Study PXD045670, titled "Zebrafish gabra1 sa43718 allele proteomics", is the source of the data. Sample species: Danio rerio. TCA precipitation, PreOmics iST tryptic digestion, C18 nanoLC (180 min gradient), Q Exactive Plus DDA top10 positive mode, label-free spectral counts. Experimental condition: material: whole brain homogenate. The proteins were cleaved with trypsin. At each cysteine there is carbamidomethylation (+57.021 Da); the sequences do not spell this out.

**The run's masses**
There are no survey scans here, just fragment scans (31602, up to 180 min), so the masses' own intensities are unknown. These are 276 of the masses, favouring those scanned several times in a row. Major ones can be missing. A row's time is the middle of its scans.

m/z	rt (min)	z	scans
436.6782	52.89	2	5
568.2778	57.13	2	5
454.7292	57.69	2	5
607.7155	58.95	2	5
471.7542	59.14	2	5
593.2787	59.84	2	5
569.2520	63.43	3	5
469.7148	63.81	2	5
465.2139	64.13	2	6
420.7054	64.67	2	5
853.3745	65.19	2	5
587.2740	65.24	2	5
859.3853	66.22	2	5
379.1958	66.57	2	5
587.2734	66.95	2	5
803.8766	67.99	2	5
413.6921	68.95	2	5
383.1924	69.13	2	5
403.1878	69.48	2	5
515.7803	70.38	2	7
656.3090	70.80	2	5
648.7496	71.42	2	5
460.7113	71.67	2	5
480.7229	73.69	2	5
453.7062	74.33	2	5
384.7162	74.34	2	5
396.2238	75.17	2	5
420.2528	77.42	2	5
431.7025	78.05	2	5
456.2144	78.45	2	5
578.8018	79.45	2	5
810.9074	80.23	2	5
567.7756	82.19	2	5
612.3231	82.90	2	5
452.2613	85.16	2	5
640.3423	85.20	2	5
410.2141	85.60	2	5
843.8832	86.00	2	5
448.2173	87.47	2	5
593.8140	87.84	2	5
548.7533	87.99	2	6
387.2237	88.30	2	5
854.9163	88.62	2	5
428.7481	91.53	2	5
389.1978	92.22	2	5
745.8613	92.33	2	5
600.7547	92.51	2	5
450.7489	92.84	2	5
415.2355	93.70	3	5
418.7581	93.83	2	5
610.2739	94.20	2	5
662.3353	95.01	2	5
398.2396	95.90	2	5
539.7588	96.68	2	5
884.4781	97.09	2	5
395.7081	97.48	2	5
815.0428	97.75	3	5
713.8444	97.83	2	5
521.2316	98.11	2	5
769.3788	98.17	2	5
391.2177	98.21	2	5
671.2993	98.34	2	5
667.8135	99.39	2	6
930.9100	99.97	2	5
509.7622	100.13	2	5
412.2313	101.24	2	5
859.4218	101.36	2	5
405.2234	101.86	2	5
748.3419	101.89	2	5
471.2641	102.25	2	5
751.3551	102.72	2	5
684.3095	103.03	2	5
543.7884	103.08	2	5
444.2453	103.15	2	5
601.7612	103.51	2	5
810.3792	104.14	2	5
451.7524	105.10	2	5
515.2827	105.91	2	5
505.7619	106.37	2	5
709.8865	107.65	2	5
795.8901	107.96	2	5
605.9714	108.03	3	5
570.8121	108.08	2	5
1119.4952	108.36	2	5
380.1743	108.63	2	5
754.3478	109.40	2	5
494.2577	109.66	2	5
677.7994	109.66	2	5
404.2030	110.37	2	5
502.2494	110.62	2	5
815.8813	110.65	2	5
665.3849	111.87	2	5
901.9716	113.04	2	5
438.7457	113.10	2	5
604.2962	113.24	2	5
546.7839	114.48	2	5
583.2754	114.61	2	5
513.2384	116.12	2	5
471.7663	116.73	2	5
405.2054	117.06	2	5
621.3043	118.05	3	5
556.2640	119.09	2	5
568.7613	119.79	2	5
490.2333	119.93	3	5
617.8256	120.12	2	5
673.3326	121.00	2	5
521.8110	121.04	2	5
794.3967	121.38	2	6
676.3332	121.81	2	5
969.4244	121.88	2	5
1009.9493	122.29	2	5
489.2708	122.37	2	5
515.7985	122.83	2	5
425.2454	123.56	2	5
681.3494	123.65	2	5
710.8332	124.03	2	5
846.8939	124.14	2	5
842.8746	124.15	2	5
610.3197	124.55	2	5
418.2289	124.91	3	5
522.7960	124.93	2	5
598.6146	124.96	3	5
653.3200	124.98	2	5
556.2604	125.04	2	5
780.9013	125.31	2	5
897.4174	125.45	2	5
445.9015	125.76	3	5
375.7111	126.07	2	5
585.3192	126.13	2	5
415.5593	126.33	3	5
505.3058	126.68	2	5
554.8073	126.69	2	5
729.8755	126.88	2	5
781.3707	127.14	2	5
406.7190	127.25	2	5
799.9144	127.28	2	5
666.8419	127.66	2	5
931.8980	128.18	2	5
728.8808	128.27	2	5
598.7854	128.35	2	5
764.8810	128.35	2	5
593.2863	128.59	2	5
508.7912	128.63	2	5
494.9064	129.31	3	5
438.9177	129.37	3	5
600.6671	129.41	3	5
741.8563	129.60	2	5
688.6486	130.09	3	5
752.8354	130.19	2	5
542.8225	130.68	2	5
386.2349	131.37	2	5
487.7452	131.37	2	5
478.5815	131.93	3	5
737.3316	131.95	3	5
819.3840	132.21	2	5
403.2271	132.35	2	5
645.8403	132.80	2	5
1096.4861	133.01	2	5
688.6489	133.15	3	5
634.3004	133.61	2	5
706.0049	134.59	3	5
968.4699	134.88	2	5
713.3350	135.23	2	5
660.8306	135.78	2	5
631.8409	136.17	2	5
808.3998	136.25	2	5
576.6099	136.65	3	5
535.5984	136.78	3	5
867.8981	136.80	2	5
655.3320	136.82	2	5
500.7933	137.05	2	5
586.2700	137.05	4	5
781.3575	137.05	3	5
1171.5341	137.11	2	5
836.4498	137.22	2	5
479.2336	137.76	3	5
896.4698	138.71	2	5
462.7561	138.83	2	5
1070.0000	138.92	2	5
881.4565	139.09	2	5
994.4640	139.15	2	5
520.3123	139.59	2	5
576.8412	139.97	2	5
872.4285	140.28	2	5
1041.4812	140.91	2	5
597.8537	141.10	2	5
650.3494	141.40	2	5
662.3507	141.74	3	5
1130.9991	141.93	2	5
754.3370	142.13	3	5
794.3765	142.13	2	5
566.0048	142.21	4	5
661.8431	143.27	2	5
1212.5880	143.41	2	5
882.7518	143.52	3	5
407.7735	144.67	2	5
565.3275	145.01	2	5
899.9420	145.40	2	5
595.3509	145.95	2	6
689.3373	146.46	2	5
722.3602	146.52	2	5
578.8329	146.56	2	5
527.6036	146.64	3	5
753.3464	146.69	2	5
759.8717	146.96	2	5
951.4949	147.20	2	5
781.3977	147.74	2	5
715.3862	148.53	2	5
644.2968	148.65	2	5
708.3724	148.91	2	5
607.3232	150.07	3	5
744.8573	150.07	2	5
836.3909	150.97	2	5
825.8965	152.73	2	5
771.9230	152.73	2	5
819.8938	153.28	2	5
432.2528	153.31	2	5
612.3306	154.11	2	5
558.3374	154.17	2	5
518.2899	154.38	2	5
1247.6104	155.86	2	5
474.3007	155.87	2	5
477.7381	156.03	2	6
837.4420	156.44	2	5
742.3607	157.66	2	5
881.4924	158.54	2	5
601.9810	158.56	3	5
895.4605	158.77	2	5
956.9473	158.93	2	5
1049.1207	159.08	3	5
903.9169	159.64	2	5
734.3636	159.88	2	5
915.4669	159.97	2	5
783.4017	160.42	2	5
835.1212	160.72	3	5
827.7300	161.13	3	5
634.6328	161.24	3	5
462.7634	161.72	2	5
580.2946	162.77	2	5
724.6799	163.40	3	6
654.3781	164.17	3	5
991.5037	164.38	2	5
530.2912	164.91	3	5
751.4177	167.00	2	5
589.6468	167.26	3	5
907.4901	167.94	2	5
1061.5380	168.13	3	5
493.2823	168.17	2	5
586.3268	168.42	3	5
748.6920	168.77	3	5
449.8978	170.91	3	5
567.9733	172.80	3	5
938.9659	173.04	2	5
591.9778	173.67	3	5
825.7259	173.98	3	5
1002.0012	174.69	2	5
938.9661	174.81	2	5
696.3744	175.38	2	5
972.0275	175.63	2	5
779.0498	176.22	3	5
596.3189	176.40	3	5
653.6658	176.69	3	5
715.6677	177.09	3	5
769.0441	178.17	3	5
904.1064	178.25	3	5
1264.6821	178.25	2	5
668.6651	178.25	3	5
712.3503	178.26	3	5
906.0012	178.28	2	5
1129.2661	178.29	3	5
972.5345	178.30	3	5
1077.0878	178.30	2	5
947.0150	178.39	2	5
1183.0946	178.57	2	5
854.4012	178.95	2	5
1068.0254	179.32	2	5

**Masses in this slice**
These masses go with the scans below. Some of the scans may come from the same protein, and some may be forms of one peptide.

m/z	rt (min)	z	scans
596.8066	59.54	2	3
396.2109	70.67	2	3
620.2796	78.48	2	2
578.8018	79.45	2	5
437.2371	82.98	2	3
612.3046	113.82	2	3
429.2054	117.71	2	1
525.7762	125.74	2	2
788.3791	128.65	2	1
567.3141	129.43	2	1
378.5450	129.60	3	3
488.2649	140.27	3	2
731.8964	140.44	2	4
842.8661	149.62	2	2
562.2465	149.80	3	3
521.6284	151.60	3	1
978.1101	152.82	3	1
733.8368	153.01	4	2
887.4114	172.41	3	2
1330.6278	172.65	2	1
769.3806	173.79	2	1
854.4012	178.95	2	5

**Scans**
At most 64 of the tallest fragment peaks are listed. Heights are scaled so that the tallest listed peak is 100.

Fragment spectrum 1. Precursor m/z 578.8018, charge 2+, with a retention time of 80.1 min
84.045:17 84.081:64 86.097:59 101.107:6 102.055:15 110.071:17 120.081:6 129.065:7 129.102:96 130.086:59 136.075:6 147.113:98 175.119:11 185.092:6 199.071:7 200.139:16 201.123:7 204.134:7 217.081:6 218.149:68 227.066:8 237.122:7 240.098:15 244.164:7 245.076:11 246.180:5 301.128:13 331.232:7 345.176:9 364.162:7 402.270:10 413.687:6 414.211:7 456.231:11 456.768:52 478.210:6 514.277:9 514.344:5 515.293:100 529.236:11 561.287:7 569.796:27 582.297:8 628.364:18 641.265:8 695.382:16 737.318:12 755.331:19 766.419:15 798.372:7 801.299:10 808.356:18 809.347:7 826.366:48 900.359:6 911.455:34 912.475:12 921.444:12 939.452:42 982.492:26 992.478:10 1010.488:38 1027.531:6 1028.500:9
Peak assignments: y1 (147.11), y2 (218.15), y3 (331.23), y4 (402.27), y6 (628.36), y9++ (456.77), y10++ (514.28), b2 (245.08), b5 (529.24), b7 (755.33), b8 (826.37), b8++ (413.69), b9 (939.45), b10 (1010.49), y1-H2O (129.10), y1-NH3 (130.09), y2-H2O (200.14), y2-NH3 (201.12), b2-H2O (227.07), b7-H2O (737.32), b8-H2O (808.36), b8-NH3 (809.35), b9-H2O (921.44), b10-H2O (992.48), a1 (102.06), a2 (217.08), a8 (798.37), a9 (911.46), a10 (982.49), precursor-H2O++ (569.80), int. AG (129.07), imm. E-H2O (84.05), imm. K-NH3 (84.08), imm. L/I (86.10), imm. K (101.11)
First choice: EDAGRPEALAK
Match probability: 99%
Protein: Heterogeneous nuclear ribonucleoprotein A0b isoform X1 (hnrnpa0b, A0AC58H5Q9)

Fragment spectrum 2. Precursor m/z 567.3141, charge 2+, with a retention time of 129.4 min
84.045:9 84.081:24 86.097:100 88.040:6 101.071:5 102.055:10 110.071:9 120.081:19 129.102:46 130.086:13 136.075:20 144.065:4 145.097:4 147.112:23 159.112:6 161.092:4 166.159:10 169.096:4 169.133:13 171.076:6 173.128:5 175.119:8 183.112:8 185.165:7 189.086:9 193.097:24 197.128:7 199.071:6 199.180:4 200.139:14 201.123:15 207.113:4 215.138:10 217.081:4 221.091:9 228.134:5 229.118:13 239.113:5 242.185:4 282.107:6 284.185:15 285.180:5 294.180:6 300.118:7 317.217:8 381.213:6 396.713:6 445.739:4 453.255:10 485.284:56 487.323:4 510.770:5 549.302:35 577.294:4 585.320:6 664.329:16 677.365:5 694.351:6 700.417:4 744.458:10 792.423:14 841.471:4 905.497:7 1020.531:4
Peak assignments: y1 (147.11), y2 (294.18), y3 (381.21), y5 (549.30), y6 (664.33), y7 (792.42), y7++ (396.71), y8++ (453.26), y9 (1020.53), y9++ (510.77), b2 (229.12), b5 (585.32), y1-H2O (129.10), y1-NH3 (130.09), a2 (201.12), imm. K-NH3 (84.08), imm. L/I (86.10), imm. D (88.04), imm. F (120.08)
First choice: LDIKDPASFK
Match probability: 99%
Protein: Phosphodiesterase (pde6c, Q6P4P8)

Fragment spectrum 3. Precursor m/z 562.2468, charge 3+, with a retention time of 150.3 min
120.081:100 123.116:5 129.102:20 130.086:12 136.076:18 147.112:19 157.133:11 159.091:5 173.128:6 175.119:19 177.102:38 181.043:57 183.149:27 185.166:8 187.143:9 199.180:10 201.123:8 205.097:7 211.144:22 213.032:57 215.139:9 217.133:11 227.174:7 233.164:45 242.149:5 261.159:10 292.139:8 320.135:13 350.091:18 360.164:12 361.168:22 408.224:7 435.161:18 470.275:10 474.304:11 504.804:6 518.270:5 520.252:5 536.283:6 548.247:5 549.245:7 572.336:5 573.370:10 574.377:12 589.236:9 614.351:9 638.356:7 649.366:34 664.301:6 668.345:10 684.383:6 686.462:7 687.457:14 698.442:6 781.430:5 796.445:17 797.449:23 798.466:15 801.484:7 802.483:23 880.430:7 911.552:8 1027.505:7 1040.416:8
Peak assignments: y1 (147.11), y9 (1040.42), y10++ (589.24), b2 (205.10), y1-H2O (129.10), y1-NH3 (130.09), a2 (177.10), imm. F (120.08)
First choice: GFGFVHFEDNDSADK
Match probability: 90%
Protein: Heterogeneous nuclear ribonucleoprotein A0b isoform X1 (hnrnpa0b, A0AC58H5Q9)

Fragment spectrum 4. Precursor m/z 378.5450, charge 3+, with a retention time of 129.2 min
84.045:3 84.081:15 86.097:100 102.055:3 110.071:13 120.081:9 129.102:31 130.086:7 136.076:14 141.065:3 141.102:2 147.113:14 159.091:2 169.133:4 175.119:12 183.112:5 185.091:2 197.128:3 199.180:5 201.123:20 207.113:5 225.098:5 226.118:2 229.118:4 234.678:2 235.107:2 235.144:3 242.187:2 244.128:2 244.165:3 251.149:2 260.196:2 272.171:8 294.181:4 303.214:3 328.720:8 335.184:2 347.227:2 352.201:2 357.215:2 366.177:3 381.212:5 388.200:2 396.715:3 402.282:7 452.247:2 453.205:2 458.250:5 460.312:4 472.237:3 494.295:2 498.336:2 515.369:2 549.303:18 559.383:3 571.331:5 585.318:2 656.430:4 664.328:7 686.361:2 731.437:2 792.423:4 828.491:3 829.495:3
Same neutral mass as scan 2, in a different charge state and at about the same time. Shared peaks include that scan's b5, y1, y2, y3, y5, y6, y7 and y7++.
Peak assignments: y1 (147.11), y2 (294.18), y3 (381.21), y4 (452.25), y5 (549.30), y6 (664.33), y7 (792.42), y7++ (396.72), b2 (229.12), b5 (585.32), y1-H2O (129.10), y1-NH3 (130.09), y7-NH3++ (388.20), a2 (201.12), int. SF-CO (207.11), int. SF (235.11), int. IK (242.19), int. KD (244.13), int. DIK (357.22), int. DIKD (472.24), imm. K-NH3 (84.08), imm. L/I (86.10), imm. F (120.08)
First choice: LDIKDPASFK
Match probability: 99%
Protein: Phosphodiesterase (pde6c, Q6P4P8)

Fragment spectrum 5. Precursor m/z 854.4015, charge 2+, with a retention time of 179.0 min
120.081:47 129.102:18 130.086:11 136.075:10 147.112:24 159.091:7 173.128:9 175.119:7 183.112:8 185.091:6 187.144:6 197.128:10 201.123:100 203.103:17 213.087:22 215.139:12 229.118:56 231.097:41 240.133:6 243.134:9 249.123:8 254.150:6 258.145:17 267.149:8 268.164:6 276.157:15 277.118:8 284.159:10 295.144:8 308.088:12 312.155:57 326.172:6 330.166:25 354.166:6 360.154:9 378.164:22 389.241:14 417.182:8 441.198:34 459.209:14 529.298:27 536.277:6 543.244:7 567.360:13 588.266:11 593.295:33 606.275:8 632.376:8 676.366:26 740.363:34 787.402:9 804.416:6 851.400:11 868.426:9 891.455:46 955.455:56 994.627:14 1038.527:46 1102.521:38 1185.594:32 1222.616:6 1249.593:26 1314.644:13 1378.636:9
Peak assignments: y1 (147.11), y2 (276.16), y3 (389.24), y4 (536.28), y5 (593.30), y6 (740.36), y7 (868.43), y8 (955.46), y9 (1102.52), y10 (1249.59), y11 (1378.64), b2 (229.12), b3 (330.17), b4 (459.21), b5 (606.28), y1-H2O (129.10), y1-NH3 (130.09), y2-H2O (258.15), y5-CH4SO (529.30), y6-CH4SO (676.37), y7-NH3 (851.40), y8-CH4SO (891.46), y9-CH4SO (1038.53), y9-NH3++ (543.24), y10-CH4SO (1185.59), y11-CH4SO (1314.64), b3-H2O (312.16), b4-H2O (441.20), b5-H2O (588.27), a2 (201.12), int. LT-CO (187.14), int. LT-H2O (197.13), int. TE-CO (203.10), int. TE-H2O (213.09), int. LT (215.14), int. TE (231.10), int. IE (243.13), int. EF-CO (249.12), int. FF-CO (267.15), int. EF (277.12), int. FF (295.14), int. TEF-H2O (360.15), int. TEF (378.16), imm. F (120.08)
First choice: DLTEFFSQFGM[Oxidation]IEK
Match probability: 99%
Protein: Heterogeneous nuclear ribonucleoprotein A0b isoform X1 (hnrnpa0b, A0AC58H5Q9)

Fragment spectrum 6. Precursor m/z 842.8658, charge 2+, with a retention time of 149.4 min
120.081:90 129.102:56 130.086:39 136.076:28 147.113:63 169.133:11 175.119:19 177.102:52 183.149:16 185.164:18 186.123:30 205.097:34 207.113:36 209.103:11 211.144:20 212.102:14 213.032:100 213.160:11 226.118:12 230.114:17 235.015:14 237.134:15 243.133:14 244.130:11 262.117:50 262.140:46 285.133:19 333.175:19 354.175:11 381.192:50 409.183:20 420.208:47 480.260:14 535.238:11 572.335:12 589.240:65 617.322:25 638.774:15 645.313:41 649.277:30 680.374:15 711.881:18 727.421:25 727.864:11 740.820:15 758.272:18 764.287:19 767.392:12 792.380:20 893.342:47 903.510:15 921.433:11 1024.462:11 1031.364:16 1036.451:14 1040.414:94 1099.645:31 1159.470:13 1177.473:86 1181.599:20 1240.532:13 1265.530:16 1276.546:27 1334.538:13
Same neutral mass as scan 3, at another charge. The peaks in common include scan 3's b2, y1, y9 and y10++.
Peak assignments: y1 (147.11), y2 (262.14), y3 (333.18), y4 (420.21), y5 (535.24), y6 (649.28), y8 (893.34), y9 (1040.41), y10 (1177.47), y10++ (589.24), y11 (1276.55), y11++ (638.77), y13++ (740.82), b2 (205.10), b3 (262.12), b4 (409.18), b6 (645.31), b7 (792.38), b9 (1036.45), b11 (1265.53), y1-H2O (129.10), y1-NH3 (130.09), y2-H2O (244.13), y10-H2O (1159.47), b12-H2O (1334.54), a2 (177.10), a4 (381.19), a6 (617.32), int. VH (237.13), int. HF (285.13), imm. F (120.08)
First choice: GFGFVHFEDNDSADK
Match probability: 99%
Protein: Heterogeneous nuclear ribonucleoprotein A0b isoform X1 (hnrnpa0b, A0AC58H5Q9)

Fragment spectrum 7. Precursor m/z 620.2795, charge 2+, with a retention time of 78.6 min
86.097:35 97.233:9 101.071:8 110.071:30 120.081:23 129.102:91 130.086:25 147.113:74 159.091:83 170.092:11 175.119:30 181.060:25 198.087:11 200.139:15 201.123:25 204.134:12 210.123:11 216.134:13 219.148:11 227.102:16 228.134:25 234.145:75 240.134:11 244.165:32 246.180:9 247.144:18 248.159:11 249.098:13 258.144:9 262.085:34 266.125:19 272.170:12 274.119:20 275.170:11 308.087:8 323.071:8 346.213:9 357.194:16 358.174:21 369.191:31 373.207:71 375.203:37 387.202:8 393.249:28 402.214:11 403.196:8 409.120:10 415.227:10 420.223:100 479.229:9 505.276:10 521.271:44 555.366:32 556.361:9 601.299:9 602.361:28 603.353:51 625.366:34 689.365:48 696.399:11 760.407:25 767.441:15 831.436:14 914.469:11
Peak assignments: y1 (147.11), y2 (204.13), y4 (479.23), y6 (689.37), y7 (760.41), y8 (831.44), b3 (409.12), y1-H2O (129.10), y1-NH3 (130.09), y4-CH4SO (415.23), y6-CH4SO (625.37), y7-CH4SO (696.40), y8-CH4SO (767.44), imm. L/I (86.10), imm. Q (101.07)
First choice: NMM[Dioxidation]AAPLM[Oxidation]QGK
Match probability: 85%
Also possible: NM[Dioxidation]MAAPLM[Oxidation]QGK (confidence 5%)
The peaks do not settle the modification site.
Protein: Phosphodiesterase (pde6c, Q6P4P8)

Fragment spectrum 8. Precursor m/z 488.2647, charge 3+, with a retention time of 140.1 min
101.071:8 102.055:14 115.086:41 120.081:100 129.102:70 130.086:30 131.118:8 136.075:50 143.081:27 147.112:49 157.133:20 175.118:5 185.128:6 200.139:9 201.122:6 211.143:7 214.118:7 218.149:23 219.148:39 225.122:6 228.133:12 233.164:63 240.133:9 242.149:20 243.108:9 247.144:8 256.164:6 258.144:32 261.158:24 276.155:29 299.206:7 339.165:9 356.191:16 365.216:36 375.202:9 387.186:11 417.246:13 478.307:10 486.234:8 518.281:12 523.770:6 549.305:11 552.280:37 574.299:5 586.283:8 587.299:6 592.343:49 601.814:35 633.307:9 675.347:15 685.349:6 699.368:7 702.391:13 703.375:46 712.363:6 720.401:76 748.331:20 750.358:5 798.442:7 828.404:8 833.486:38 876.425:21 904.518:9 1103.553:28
Peak assignments: y1 (147.11), y2 (276.16), y4 (518.28), y5 (633.31), y6 (748.33), y7 (876.43), y9++ (523.77), y10 (1103.55), y10++ (552.28), y11++ (601.81), y12++ (675.35), b2 (261.16), b4 (417.25), y1-H2O (129.10), y1-NH3 (130.09), y2-H2O (258.14), y3-H2O (387.19), a2 (233.16), int. VGG (214.12), int. GGL (228.13), int. GLK (299.21), imm. E (102.06), imm. F (120.08)
First choice: IFVGGLKDDIEEK
Match probability: 99%
Protein: Heterogeneous nuclear ribonucleoprotein A0b isoform X1 (hnrnpa0b, A0AC58H5Q9)

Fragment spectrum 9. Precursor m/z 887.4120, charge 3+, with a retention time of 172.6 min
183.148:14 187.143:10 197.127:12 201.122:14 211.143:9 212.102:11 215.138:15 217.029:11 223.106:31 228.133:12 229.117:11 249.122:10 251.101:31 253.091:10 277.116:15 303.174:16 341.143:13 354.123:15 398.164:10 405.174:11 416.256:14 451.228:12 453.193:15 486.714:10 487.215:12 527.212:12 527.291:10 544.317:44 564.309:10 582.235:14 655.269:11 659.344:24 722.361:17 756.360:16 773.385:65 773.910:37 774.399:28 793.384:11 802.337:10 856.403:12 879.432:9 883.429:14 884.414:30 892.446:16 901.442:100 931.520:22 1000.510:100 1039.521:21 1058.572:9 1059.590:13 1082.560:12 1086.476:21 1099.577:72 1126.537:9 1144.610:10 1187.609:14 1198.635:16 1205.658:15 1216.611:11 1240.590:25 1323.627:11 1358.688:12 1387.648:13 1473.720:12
Peak assignments: y2 (303.17), y3 (416.26), y4 (544.32), y5 (659.34), y6 (773.39), y7 (901.44), y7++ (451.23), y8 (1000.51), y9 (1099.58), y10 (1198.64), y11 (1358.69), y12 (1473.72), b2 (251.10), b3 (398.16), b4 (527.21), b5 (655.27), b6 (802.34), b9 (1086.48), y4-NH3 (527.29), y6-NH3 (756.36), y7-H2O (883.43), y7-NH3 (884.41), y9-NH3 (1082.56), y15-H2O++ (892.45), a2 (223.11), int. LT-CO (187.14), int. LT-H2O (197.13), int. LT (215.14), int. NL (228.13), int. FE-CO (249.12), int. FE (277.12), int. FEQ (405.17)
First choice: SYFEQFGNLTDCVVVQNDQLQR
Match probability: 90%
Protein: Heterogeneous nuclear ribonucleoprotein A0b isoform X1 (hnrnpa0b, A0AC58H5Q9)

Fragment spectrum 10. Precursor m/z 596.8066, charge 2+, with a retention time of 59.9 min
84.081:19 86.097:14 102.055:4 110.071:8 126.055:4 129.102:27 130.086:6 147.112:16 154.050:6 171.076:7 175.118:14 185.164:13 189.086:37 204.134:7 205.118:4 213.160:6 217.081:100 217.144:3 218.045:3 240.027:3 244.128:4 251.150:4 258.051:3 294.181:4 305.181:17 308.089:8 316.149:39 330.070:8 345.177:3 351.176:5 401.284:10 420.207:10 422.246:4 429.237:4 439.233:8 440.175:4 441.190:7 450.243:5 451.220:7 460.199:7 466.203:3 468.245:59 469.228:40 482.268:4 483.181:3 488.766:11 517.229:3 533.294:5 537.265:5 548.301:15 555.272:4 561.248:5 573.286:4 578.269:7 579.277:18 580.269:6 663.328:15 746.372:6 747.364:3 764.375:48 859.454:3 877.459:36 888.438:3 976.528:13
Peak assignments: y1 (147.11), y2 (204.13), y3 (305.18), y4 (420.21), y5 (548.30), y6 (663.33), y7 (764.38), y8 (877.46), y8++ (439.23), y9 (976.53), y9++ (488.77), b2 (217.08), b3 (316.15), b4 (429.24), y1-H2O (129.10), y1-NH3 (130.09), y7-H2O (746.37), y8-H2O (859.45), a2 (189.09), int. VI-CO (185.16), int. VI (213.16), int. DK (244.13), int. TDK (345.18), int. TDKD (460.20), imm. K-NH3 (84.08), imm. L/I (86.10), imm. E (102.06)
First choice: SEVITDKDTGK
Match probability: 99%
Protein: Heterogeneous nuclear ribonucleoprotein A0b isoform X1 (hnrnpa0b, A0AC58H5Q9)

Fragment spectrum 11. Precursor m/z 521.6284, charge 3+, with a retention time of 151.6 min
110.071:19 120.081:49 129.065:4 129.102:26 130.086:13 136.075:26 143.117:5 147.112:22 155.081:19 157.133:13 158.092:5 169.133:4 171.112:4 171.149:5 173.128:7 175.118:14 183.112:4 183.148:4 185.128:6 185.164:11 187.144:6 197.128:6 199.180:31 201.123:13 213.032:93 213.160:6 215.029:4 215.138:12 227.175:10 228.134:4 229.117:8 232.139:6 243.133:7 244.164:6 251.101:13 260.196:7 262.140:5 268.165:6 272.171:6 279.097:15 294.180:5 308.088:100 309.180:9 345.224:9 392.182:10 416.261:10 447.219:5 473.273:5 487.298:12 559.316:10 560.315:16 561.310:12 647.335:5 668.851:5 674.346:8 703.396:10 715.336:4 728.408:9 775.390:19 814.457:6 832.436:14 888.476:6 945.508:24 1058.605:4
Peak assignments: y1 (147.11), y2 (260.20), y6 (703.40), y7 (832.44), y9 (1058.61), y11++ (668.85), b2 (227.18), y1-H2O (129.10), y1-NH3 (130.09), a2 (199.18), int. IDY (392.18), imm. Y (136.08)
First choice: IIDYLLEGKEEIK
Match probability: 99%
Protein: Phosphodiesterase (pde6c, Q6P4P8)

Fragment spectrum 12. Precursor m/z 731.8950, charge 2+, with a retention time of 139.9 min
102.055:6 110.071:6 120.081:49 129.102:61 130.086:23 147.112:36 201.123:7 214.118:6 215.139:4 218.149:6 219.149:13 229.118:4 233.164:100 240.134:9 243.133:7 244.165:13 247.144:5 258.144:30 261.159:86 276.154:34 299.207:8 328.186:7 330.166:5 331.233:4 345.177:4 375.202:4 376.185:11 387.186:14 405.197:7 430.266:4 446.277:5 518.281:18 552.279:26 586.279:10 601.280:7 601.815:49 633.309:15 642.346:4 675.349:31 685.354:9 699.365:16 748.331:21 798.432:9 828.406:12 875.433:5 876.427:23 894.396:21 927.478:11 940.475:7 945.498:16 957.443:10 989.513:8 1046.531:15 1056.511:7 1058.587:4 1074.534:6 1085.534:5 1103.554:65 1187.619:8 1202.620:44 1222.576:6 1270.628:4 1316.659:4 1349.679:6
The same neutral mass as scan 8, in a different charge state and at about the same time. The peaks in common include that scan's y4, y5, y6, y7, y10, y10++, y11++ and y12++.
Peak assignments: y1 (147.11), y2 (276.15), y3 (405.20), y4 (518.28), y5 (633.31), y6 (748.33), y7 (876.43), y8 (989.51), y9 (1046.53), y10 (1103.55), y10++ (552.28), y11 (1202.62), y11++ (601.82), y12 (1349.68), y12++ (675.35), b2 (261.16), b9 (945.50), b10 (1058.59), b11 (1187.62), b12 (1316.66), y1-H2O (129.10), y1-NH3 (130.09), y2-H2O (258.14), y3-H2O (387.19), y10-H2O (1085.53), a2 (233.16), int. DI-CO (201.12), int. VGG (214.12), int. IE-CO (215.14), int. FV-CO (219.15), int. DI (229.12), int. IE (243.13), int. FV (247.14), int. GLK (299.21), imm. E (102.06), imm. F (120.08)
First choice: IFVGGLKDDIEEK
Match probability: 99%
Protein: Heterogeneous nuclear ribonucleoprotein A0b isoform X1 (hnrnpa0b, A0AC58H5Q9)

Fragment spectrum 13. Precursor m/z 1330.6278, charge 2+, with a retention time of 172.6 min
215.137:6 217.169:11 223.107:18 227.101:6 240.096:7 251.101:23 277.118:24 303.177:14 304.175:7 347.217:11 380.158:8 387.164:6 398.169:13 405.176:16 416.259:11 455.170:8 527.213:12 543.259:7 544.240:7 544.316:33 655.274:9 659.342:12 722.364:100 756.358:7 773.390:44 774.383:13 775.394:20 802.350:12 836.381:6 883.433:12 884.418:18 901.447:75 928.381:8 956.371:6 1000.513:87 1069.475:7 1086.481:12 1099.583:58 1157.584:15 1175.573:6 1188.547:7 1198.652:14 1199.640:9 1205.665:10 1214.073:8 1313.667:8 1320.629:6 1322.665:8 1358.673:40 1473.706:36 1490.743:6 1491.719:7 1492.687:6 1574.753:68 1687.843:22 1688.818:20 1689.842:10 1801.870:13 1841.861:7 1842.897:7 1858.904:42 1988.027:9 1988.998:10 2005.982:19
The same neutral mass as scan 9, at another charge and at about the same time. Recurring here: scan 9's y5, y6, y7, y8, y9, y10, y11 and y12.
Peak assignments: y2 (303.18), y3 (416.26), y4 (544.32), y5 (659.34), y6 (773.39), y7 (901.45), y8 (1000.51), y9 (1099.58), y10 (1198.65), y11 (1358.67), y12 (1473.71), y13 (1574.75), y14 (1687.84), y15 (1801.87), y16 (1858.90), y17 (2005.98), b2 (251.10), b3 (398.17), b4 (527.21), b5 (655.27), b6 (802.35), b9 (1086.48), y6-NH3 (756.36), y7-H2O (883.43), y7-NH3 (884.42), y16-NH3 (1841.86), b3-H2O (380.16), b8-NH3 (956.37), b9-NH3 (1069.48), a2 (223.11), int. LT (215.14), int. FE (277.12), int. FEQ-H2O (387.16), int. FEQ (405.18)
First choice: SYFEQFGNLTDCVVVQNDQLQR
Match probability: 99%
Protein: Heterogeneous nuclear ribonucleoprotein A0b isoform X1 (hnrnpa0b, A0AC58H5Q9)

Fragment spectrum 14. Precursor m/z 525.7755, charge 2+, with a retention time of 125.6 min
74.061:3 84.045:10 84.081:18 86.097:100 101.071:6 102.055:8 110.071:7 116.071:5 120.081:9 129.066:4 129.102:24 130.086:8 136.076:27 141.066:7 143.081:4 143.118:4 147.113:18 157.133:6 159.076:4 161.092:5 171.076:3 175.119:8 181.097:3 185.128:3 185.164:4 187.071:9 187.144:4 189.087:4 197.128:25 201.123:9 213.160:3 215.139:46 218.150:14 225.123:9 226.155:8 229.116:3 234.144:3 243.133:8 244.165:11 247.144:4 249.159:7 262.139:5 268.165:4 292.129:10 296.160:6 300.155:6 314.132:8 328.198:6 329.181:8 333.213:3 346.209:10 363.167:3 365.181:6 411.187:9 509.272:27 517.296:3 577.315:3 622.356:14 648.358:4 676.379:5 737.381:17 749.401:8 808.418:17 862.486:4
Peak assignments: y1 (147.11), y2 (218.15), y3 (346.21), y4 (509.27), y5 (622.36), y6 (737.38), y7 (808.42), b2 (243.13), y1-H2O (129.10), y1-NH3 (130.09), y2-NH3 (201.12), y3-H2O (328.20), y3-NH3 (329.18), b2-H2O (225.12), b3-H2O (296.16), b4-H2O (411.19), a1 (102.06), a2 (215.14), int. LA-CO (157.13), int. AD-CO (159.08), int. LA (185.13), int. AD (187.07), int. DI (229.12), int. YQ (292.13), int. LAD (300.16), int. YQA (363.17), imm. E-H2O (84.05), imm. K-NH3 (84.08), imm. L/I (86.10), imm. Q (101.07), imm. Y (136.08)
First choice: ELADIYQAK
Match probability: 99%
Protein: Phosphodiesterase (pde6c, Q6P4P8)
Probable co-eluting peptide: STLTDSLVSK (2+), giving b2 (189.09), y2 (234.14), y3 (333.21), y6 (648.36), y7 (749.40), y8 (862.49)

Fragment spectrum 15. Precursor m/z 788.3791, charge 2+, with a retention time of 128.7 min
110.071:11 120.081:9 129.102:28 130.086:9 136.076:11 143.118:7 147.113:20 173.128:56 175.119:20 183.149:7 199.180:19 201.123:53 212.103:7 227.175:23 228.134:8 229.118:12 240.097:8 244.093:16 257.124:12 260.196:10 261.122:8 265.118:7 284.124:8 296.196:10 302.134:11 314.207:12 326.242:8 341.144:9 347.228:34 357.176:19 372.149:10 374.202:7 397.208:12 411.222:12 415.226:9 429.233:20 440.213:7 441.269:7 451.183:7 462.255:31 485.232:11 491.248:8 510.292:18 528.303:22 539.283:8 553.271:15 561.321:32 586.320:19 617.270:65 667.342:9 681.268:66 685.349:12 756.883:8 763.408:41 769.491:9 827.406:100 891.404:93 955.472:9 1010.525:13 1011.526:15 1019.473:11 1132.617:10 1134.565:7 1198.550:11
Peak assignments: y1 (175.12), y5 (681.27), y7 (891.40), b2 (201.12), b3 (314.21), b4 (429.23), b6 (685.35), y5-CH4SO (617.27), y7-CH4SO (827.41), y10-CH4SO (1198.55), b3-H2O (296.20), b4-H2O (411.22), b5-H2O (539.28), b6-H2O (667.34), a2 (173.13), int. LDQ (357.18), int. DQQ (372.15), int. LDQQ (485.23)
First choice: TVLDQQPIPM[Oxidation]M[Oxidation]DR
Match probability: 99%
Protein: Phosphodiesterase (pde6c, Q6P4P8)

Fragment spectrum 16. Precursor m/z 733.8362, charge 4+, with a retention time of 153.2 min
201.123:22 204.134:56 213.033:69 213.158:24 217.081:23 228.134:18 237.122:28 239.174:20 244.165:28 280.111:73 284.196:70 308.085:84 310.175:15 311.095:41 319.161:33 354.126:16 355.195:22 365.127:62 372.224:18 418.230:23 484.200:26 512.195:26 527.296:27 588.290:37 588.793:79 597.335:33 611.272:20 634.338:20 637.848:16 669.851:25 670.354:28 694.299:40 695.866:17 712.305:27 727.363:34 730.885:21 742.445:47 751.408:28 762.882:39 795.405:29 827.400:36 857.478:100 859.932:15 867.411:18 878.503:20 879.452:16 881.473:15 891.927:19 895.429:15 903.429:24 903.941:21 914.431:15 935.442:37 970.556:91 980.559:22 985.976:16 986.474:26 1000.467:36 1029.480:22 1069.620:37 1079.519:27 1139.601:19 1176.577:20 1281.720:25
Peak assignments: y2 (204.13), y3 (319.16), y4 (418.23), y7 (751.41), y12++ (634.34), y13++ (669.85), y14++ (727.36), y15++ (762.88), y16++ (827.40), y17++ (891.93), y18++ (935.44), y20++ (1029.48), b3 (365.13), b4 (512.20), b6 (712.31), y13-CH4SO++ (637.85), y15-CH4SO++ (730.89), y16-CH4SO++ (795.41), b6-H2O (694.30), a2 (280.11), a4 (484.20), y13++ 13C (670.35)
First choice: CFGFVTYSTSEEADAAM[Oxidation]AARPHVVDGK
Match probability: 99%
Protein: Heterogeneous nuclear ribonucleoprotein A0b isoform X1 (hnrnpa0b, A0AC58H5Q9)

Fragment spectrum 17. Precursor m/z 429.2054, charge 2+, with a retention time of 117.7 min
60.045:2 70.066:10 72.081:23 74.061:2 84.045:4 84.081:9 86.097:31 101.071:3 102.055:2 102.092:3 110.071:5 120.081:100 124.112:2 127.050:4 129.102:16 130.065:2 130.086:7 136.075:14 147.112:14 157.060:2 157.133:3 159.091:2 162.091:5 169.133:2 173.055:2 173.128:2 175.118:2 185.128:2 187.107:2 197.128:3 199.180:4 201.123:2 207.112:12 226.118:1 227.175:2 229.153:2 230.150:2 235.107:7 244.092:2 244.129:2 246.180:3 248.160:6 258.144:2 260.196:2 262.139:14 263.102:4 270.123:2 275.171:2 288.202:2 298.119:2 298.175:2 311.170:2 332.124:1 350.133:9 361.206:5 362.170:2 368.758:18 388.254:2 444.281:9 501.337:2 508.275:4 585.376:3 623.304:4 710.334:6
Peak assignments: y1 (147.11), y2 (262.14), y3 (361.21), y4 (508.28), y5 (623.30), y6 (710.33), b2 (235.11), b3 (350.13), y1-H2O (129.10), y1-NH3 (130.09), y2-H2O (244.13), b3-H2O (332.12), a2 (207.11), int. DF (263.10), int. DFV (362.17), imm. S (60.05), imm. V (72.08), imm. K-NH3 (84.08), imm. F (120.08)
First choice: FSDFVDK
Match probability: 99%
Protein: Phosphodiesterase (pde6c, Q6P4P8)

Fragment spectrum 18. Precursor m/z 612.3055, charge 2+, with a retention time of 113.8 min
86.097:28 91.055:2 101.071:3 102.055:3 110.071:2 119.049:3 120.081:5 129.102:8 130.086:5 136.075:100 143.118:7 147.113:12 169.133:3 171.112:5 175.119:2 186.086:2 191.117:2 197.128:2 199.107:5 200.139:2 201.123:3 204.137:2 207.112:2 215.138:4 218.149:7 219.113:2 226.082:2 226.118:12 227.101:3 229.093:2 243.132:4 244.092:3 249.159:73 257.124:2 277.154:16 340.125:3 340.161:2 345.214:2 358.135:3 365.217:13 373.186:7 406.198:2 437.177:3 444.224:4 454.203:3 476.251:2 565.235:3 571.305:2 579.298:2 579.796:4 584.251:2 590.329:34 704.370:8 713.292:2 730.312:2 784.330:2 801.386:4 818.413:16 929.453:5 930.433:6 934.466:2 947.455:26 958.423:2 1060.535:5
Peak assignments: y1 (147.11), y2 (218.15), y3 (365.22), y5 (590.33), y6 (704.37), y7 (818.41), y8 (947.46), y9 (1060.54), b2 (277.15), b3 (406.20), y1-H2O (129.10), y1-NH3 (130.09), y2-H2O (200.14), y2-NH3 (201.12), y4-NH3 (476.25), y7-NH3 (801.39), y8-H2O (929.45), y8-NH3 (930.43), a2 (249.16), int. FA-CO (191.12), int. LE-CO (215.14), int. FA (219.11), int. EN-H2O (226.08), int. PQ (226.12), int. NN (229.09), int. LE (243.13), int. EN (244.09), int. ENN-H2O (340.13), int. NPQ (340.16), int. ENN (358.14), int. PQF (373.19), int. PQFA (444.22), int. NNPQ (454.20), imm. L/I (86.10), imm. Q (101.07), imm. E (102.06), imm. F (120.08), imm. Y (136.08)
First choice: YLENNPQFAK
Match probability: 99%
Protein: Phosphodiesterase (pde6c, Q6P4P8)

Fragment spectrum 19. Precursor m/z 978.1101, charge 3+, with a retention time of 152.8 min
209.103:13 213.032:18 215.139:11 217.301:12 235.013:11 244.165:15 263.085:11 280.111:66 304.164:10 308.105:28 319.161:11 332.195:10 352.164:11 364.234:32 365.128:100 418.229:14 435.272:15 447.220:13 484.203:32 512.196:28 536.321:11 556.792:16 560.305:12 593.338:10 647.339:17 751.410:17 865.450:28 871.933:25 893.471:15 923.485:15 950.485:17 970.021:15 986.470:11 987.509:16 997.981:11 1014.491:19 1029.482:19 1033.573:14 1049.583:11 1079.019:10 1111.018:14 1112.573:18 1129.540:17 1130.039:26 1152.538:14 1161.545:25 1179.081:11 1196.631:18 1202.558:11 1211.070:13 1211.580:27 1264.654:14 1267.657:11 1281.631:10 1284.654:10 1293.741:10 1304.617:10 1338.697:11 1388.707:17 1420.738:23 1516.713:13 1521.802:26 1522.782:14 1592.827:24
The same neutral mass as scan 16, at another charge and at about the same time. Recurring here: scan 16's b3, b4, y3, y4, y7 and y20++.
Peak assignments: y3 (319.16), y4 (418.23), y7 (751.41), y10 (1049.58), y11 (1196.63), y12 (1267.66), y13 (1338.70), y20++ (1029.48), y21++ (1111.02), y22++ (1161.55), y23++ (1211.07), b2 (308.11), b3 (365.13), b4 (512.20), y21-CH4SO++ (1079.02), y22-CH4SO++ (1129.54), y22-H2O++ (1152.54), y23-NH3++ (1202.56), a2 (280.11), a4 (484.20), int. GFV (304.16), int. FGF (352.16), y22-CH4SO++ 13C (1130.04), y23++ 13C (1211.58)
First choice: CFGFVTYSTSEEADAAM[Oxidation]AARPHVVDGK
Match probability: 99%
Protein: Heterogeneous nuclear ribonucleoprotein A0b isoform X1 (hnrnpa0b, A0AC58H5Q9)
Probable co-eluting peptide: ILHATGVNGGIYLSIDNAK (2+), giving y3 (332.20), b3 (364.23), b4 (435.27), y4 (447.22), b5 (536.32), y5 (560.31), b6 (593.34), y6 (647.34), y8 (923.49), b11 (1033.57), y12 (1264.65), y14 (1420.74), y16 (1592.83)

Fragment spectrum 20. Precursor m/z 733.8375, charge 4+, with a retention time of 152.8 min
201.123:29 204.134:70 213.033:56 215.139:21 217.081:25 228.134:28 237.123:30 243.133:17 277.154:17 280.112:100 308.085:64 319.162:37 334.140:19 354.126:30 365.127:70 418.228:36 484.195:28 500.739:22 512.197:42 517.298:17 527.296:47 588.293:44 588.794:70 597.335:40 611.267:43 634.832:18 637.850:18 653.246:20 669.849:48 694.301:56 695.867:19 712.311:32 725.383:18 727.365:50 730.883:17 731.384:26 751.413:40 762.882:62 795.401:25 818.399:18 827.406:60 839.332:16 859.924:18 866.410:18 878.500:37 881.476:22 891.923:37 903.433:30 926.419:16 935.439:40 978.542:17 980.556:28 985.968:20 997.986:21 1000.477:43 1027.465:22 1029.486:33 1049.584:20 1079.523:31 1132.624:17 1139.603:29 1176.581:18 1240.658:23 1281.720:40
The same precursor as scan 16 and at about the same time. Shared peaks include scan 16's y7, y13++, y14++, y15++, y16++, y17++, y18++ and y20++.
Peak assignments: y2 (204.13), y3 (319.16), y4 (418.23), y5 (517.30), y7 (751.41), y9 (978.54), y10 (1049.58), y13++ (669.85), y14++ (727.37), y15++ (762.88), y16++ (827.41), y17++ (891.92), y18++ (935.44), y19++ (985.97), y20++ (1029.49), b3 (365.13), b4 (512.20), b5 (611.27), b6 (712.31), y11-CH4SO (1132.62), y13-CH4SO++ (637.85), y15-CH4SO++ (730.88), y16-CH4SO++ (795.40), y16-H2O++ (818.40), y17-CH4SO++ (859.92), b6-H2O (694.30), a2 (280.11), int. VT (201.12), int. SE (217.08), y15-CH4SO++ 13C (731.38)
First choice: CFGFVTYSTSEEADAAM[Oxidation]AARPHVVDGK
Match probability: 99%
Protein: Heterogeneous nuclear ribonucleoprotein A0b isoform X1 (hnrnpa0b, A0AC58H5Q9)

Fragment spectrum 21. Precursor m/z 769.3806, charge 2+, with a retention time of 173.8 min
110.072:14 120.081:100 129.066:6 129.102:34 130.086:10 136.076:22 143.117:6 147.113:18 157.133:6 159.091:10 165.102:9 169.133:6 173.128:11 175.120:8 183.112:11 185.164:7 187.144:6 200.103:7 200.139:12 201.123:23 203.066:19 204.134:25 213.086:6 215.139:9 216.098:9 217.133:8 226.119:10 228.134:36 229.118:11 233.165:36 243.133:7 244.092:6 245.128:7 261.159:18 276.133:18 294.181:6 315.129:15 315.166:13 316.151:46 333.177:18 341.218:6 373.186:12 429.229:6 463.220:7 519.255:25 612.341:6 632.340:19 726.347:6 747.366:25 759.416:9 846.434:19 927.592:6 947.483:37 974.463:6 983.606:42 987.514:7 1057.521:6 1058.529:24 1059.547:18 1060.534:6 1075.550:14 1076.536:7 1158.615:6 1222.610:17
Peak assignments: y1 (147.11), y2 (204.13), y3 (333.18), y4 (519.26), y5 (632.34), y6 (747.37), y7 (846.43), y8 (947.48), y9 (1075.55), y10 (1222.61), b2 (203.07), b3 (316.15), b4 (463.22), y1-H2O (129.10), y1-NH3 (130.09), y3-H2O (315.17), int. TV-CO (173.13), int. TV-H2O (183.11), int. TV (201.12), int. DI (229.12), int. IF-CO (233.17), int. IF (261.16), int. FQ (276.13), imm. F (120.08), imm. W (159.09)
First choice: SDIFQTVDLWEGK
Match probability: 99%
Protein: Transgelin (tagln2, Q6TGT5)

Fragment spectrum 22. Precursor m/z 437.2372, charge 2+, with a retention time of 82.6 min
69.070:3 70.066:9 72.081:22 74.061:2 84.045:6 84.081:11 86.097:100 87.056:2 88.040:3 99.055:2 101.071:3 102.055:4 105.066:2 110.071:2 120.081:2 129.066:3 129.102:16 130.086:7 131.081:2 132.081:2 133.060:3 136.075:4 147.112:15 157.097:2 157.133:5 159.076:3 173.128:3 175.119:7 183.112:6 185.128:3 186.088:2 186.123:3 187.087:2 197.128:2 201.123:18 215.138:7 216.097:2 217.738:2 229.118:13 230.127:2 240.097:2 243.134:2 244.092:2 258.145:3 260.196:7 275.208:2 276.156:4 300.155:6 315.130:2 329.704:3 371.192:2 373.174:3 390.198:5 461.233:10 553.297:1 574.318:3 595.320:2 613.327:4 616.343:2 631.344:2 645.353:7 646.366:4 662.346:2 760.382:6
Peak assignments: y1 (147.11), y2 (276.16), y3 (390.20), y4 (461.23), y5 (574.32), y6 (645.35), y7 (760.38), b2 (229.12), b3 (300.16), y1-H2O (129.10), y1-NH3 (130.09), y2-H2O (258.15), y3-NH3 (373.17), a2 (201.12), int. AI-CO (157.13), int. AI (185.13), int. AN (186.09), int. NE-CO (216.10), int. NE (244.09), int. ANE (315.13), int. DAIA (371.19), imm. E-H2O (84.05), imm. K-NH3 (84.08), imm. L/I (86.10), imm. N (87.06), imm. D (88.04), imm. E (102.06)
First choice: IDAIANEK
Match probability: 99%
Protein: Phosphodiesterase (pde6c, Q6P4P8)

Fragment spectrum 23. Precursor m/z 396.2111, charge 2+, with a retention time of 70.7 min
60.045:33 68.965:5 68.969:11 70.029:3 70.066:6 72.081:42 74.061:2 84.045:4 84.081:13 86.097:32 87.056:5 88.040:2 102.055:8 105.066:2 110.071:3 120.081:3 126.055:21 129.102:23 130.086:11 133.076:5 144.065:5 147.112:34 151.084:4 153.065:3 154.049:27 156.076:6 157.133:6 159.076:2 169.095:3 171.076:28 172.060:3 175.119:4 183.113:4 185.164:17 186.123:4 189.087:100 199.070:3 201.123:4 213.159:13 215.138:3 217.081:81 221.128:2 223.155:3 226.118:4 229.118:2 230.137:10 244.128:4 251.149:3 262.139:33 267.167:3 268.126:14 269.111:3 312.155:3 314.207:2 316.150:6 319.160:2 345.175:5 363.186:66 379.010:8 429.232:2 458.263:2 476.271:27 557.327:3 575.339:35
Against scan 10, the neutral mass is about 401.19 Da lighter. Shared peaks include scan 10's b2, b3, b4 and y1. Shifted by that mass: that scan's y6 to 262.14 (y2 here), y7 to 363.19 (y3 here), y8 to 476.27 (y4 here), y9 to 575.34 (y5 here).
Peak assignments: y1 (147.11), y2 (262.14), y3 (363.19), y4 (476.27), y5 (575.34), b2 (217.08), b3 (316.15), b4 (429.23), y1-H2O (129.10), y1-NH3 (130.09), y2-H2O (244.13), y3-H2O (345.18), y4-H2O (458.26), y5-H2O (557.33), b2-H2O (199.07), a1 (60.05), a2 (189.09), int. VI-CO (185.16), int. EV-CO (201.12), int. VI (213.16), int. IT (215.14), int. EV (229.12), int. VIT (314.21), imm. V (72.08), imm. T (74.06), imm. E-H2O (84.05), imm. K-NH3 (84.08), imm. L/I (86.10), imm. D (88.04), imm. E (102.06)
First choice: SEVITDK
Match probability: 99%
Protein: Heterogeneous nuclear ribonucleoprotein A0b isoform X1 (hnrnpa0b, A0AC58H5Q9)

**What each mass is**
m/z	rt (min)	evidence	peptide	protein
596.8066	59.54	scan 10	SEVITDKDTGK	hnrnpa0b
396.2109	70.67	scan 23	SEVITDK	hnrnpa0b
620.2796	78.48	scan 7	NMM[Dioxidation]AAPLM[Oxidation]QGK (site uncertain)	pde6c
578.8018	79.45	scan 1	EDAGRPEALAK	hnrnpa0b
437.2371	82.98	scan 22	IDAIANEK	pde6c
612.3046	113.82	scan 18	YLENNPQFAK	pde6c
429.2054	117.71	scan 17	FSDFVDK	pde6c
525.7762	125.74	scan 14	ELADIYQAK	pde6c
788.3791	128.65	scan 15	TVLDQQPIPM[Oxidation]M[Oxidation]DR	pde6c
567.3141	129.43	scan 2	LDIKDPASFK	pde6c
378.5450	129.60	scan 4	LDIKDPASFK	pde6c
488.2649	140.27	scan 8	IFVGGLKDDIEEK	hnrnpa0b
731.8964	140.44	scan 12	IFVGGLKDDIEEK	hnrnpa0b
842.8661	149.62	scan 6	GFGFVHFEDNDSADK	hnrnpa0b
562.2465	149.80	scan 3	GFGFVHFEDNDSADK	hnrnpa0b
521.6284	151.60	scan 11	IIDYLLEGKEEIK	pde6c
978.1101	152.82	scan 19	CFGFVTYSTSEEADAAM[Oxidation]AARPHVVDGK	hnrnpa0b
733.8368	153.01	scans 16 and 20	CFGFVTYSTSEEADAAM[Oxidation]AARPHVVDGK	hnrnpa0b
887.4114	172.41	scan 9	SYFEQFGNLTDCVVVQNDQLQR	hnrnpa0b
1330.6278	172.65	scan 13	SYFEQFGNLTDCVVVQNDQLQR	hnrnpa0b
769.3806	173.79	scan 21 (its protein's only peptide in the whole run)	SDIFQTVDLWEGK	tagln2 (rests on one peptide)
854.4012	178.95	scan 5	DLTEFFSQFGM[Oxidation]IEK	hnrnpa0b

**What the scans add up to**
- Scans 1, 3, 5, 6, 8, 9, 10, 12, 13, 16, 19, 20 and 23: 8 peptides of Heterogeneous nuclear ribonucleoprotein A0b isoform X1 (hnrnpa0b, A0AC58H5Q9). These scans cover residues 26-47, 50-76, 87-97, 101-138 and 141-155 of its 314 residues.
- Scans 2, 4, 7, 11, 14, 15, 17, 18 and 22: 8 peptides of Phosphodiesterase (pde6c, Q6P4P8). These scans cover residues 10-19, 39-48, 160-166, 174-184, 316-328, 749-761 and 809-825 of its 852 residues.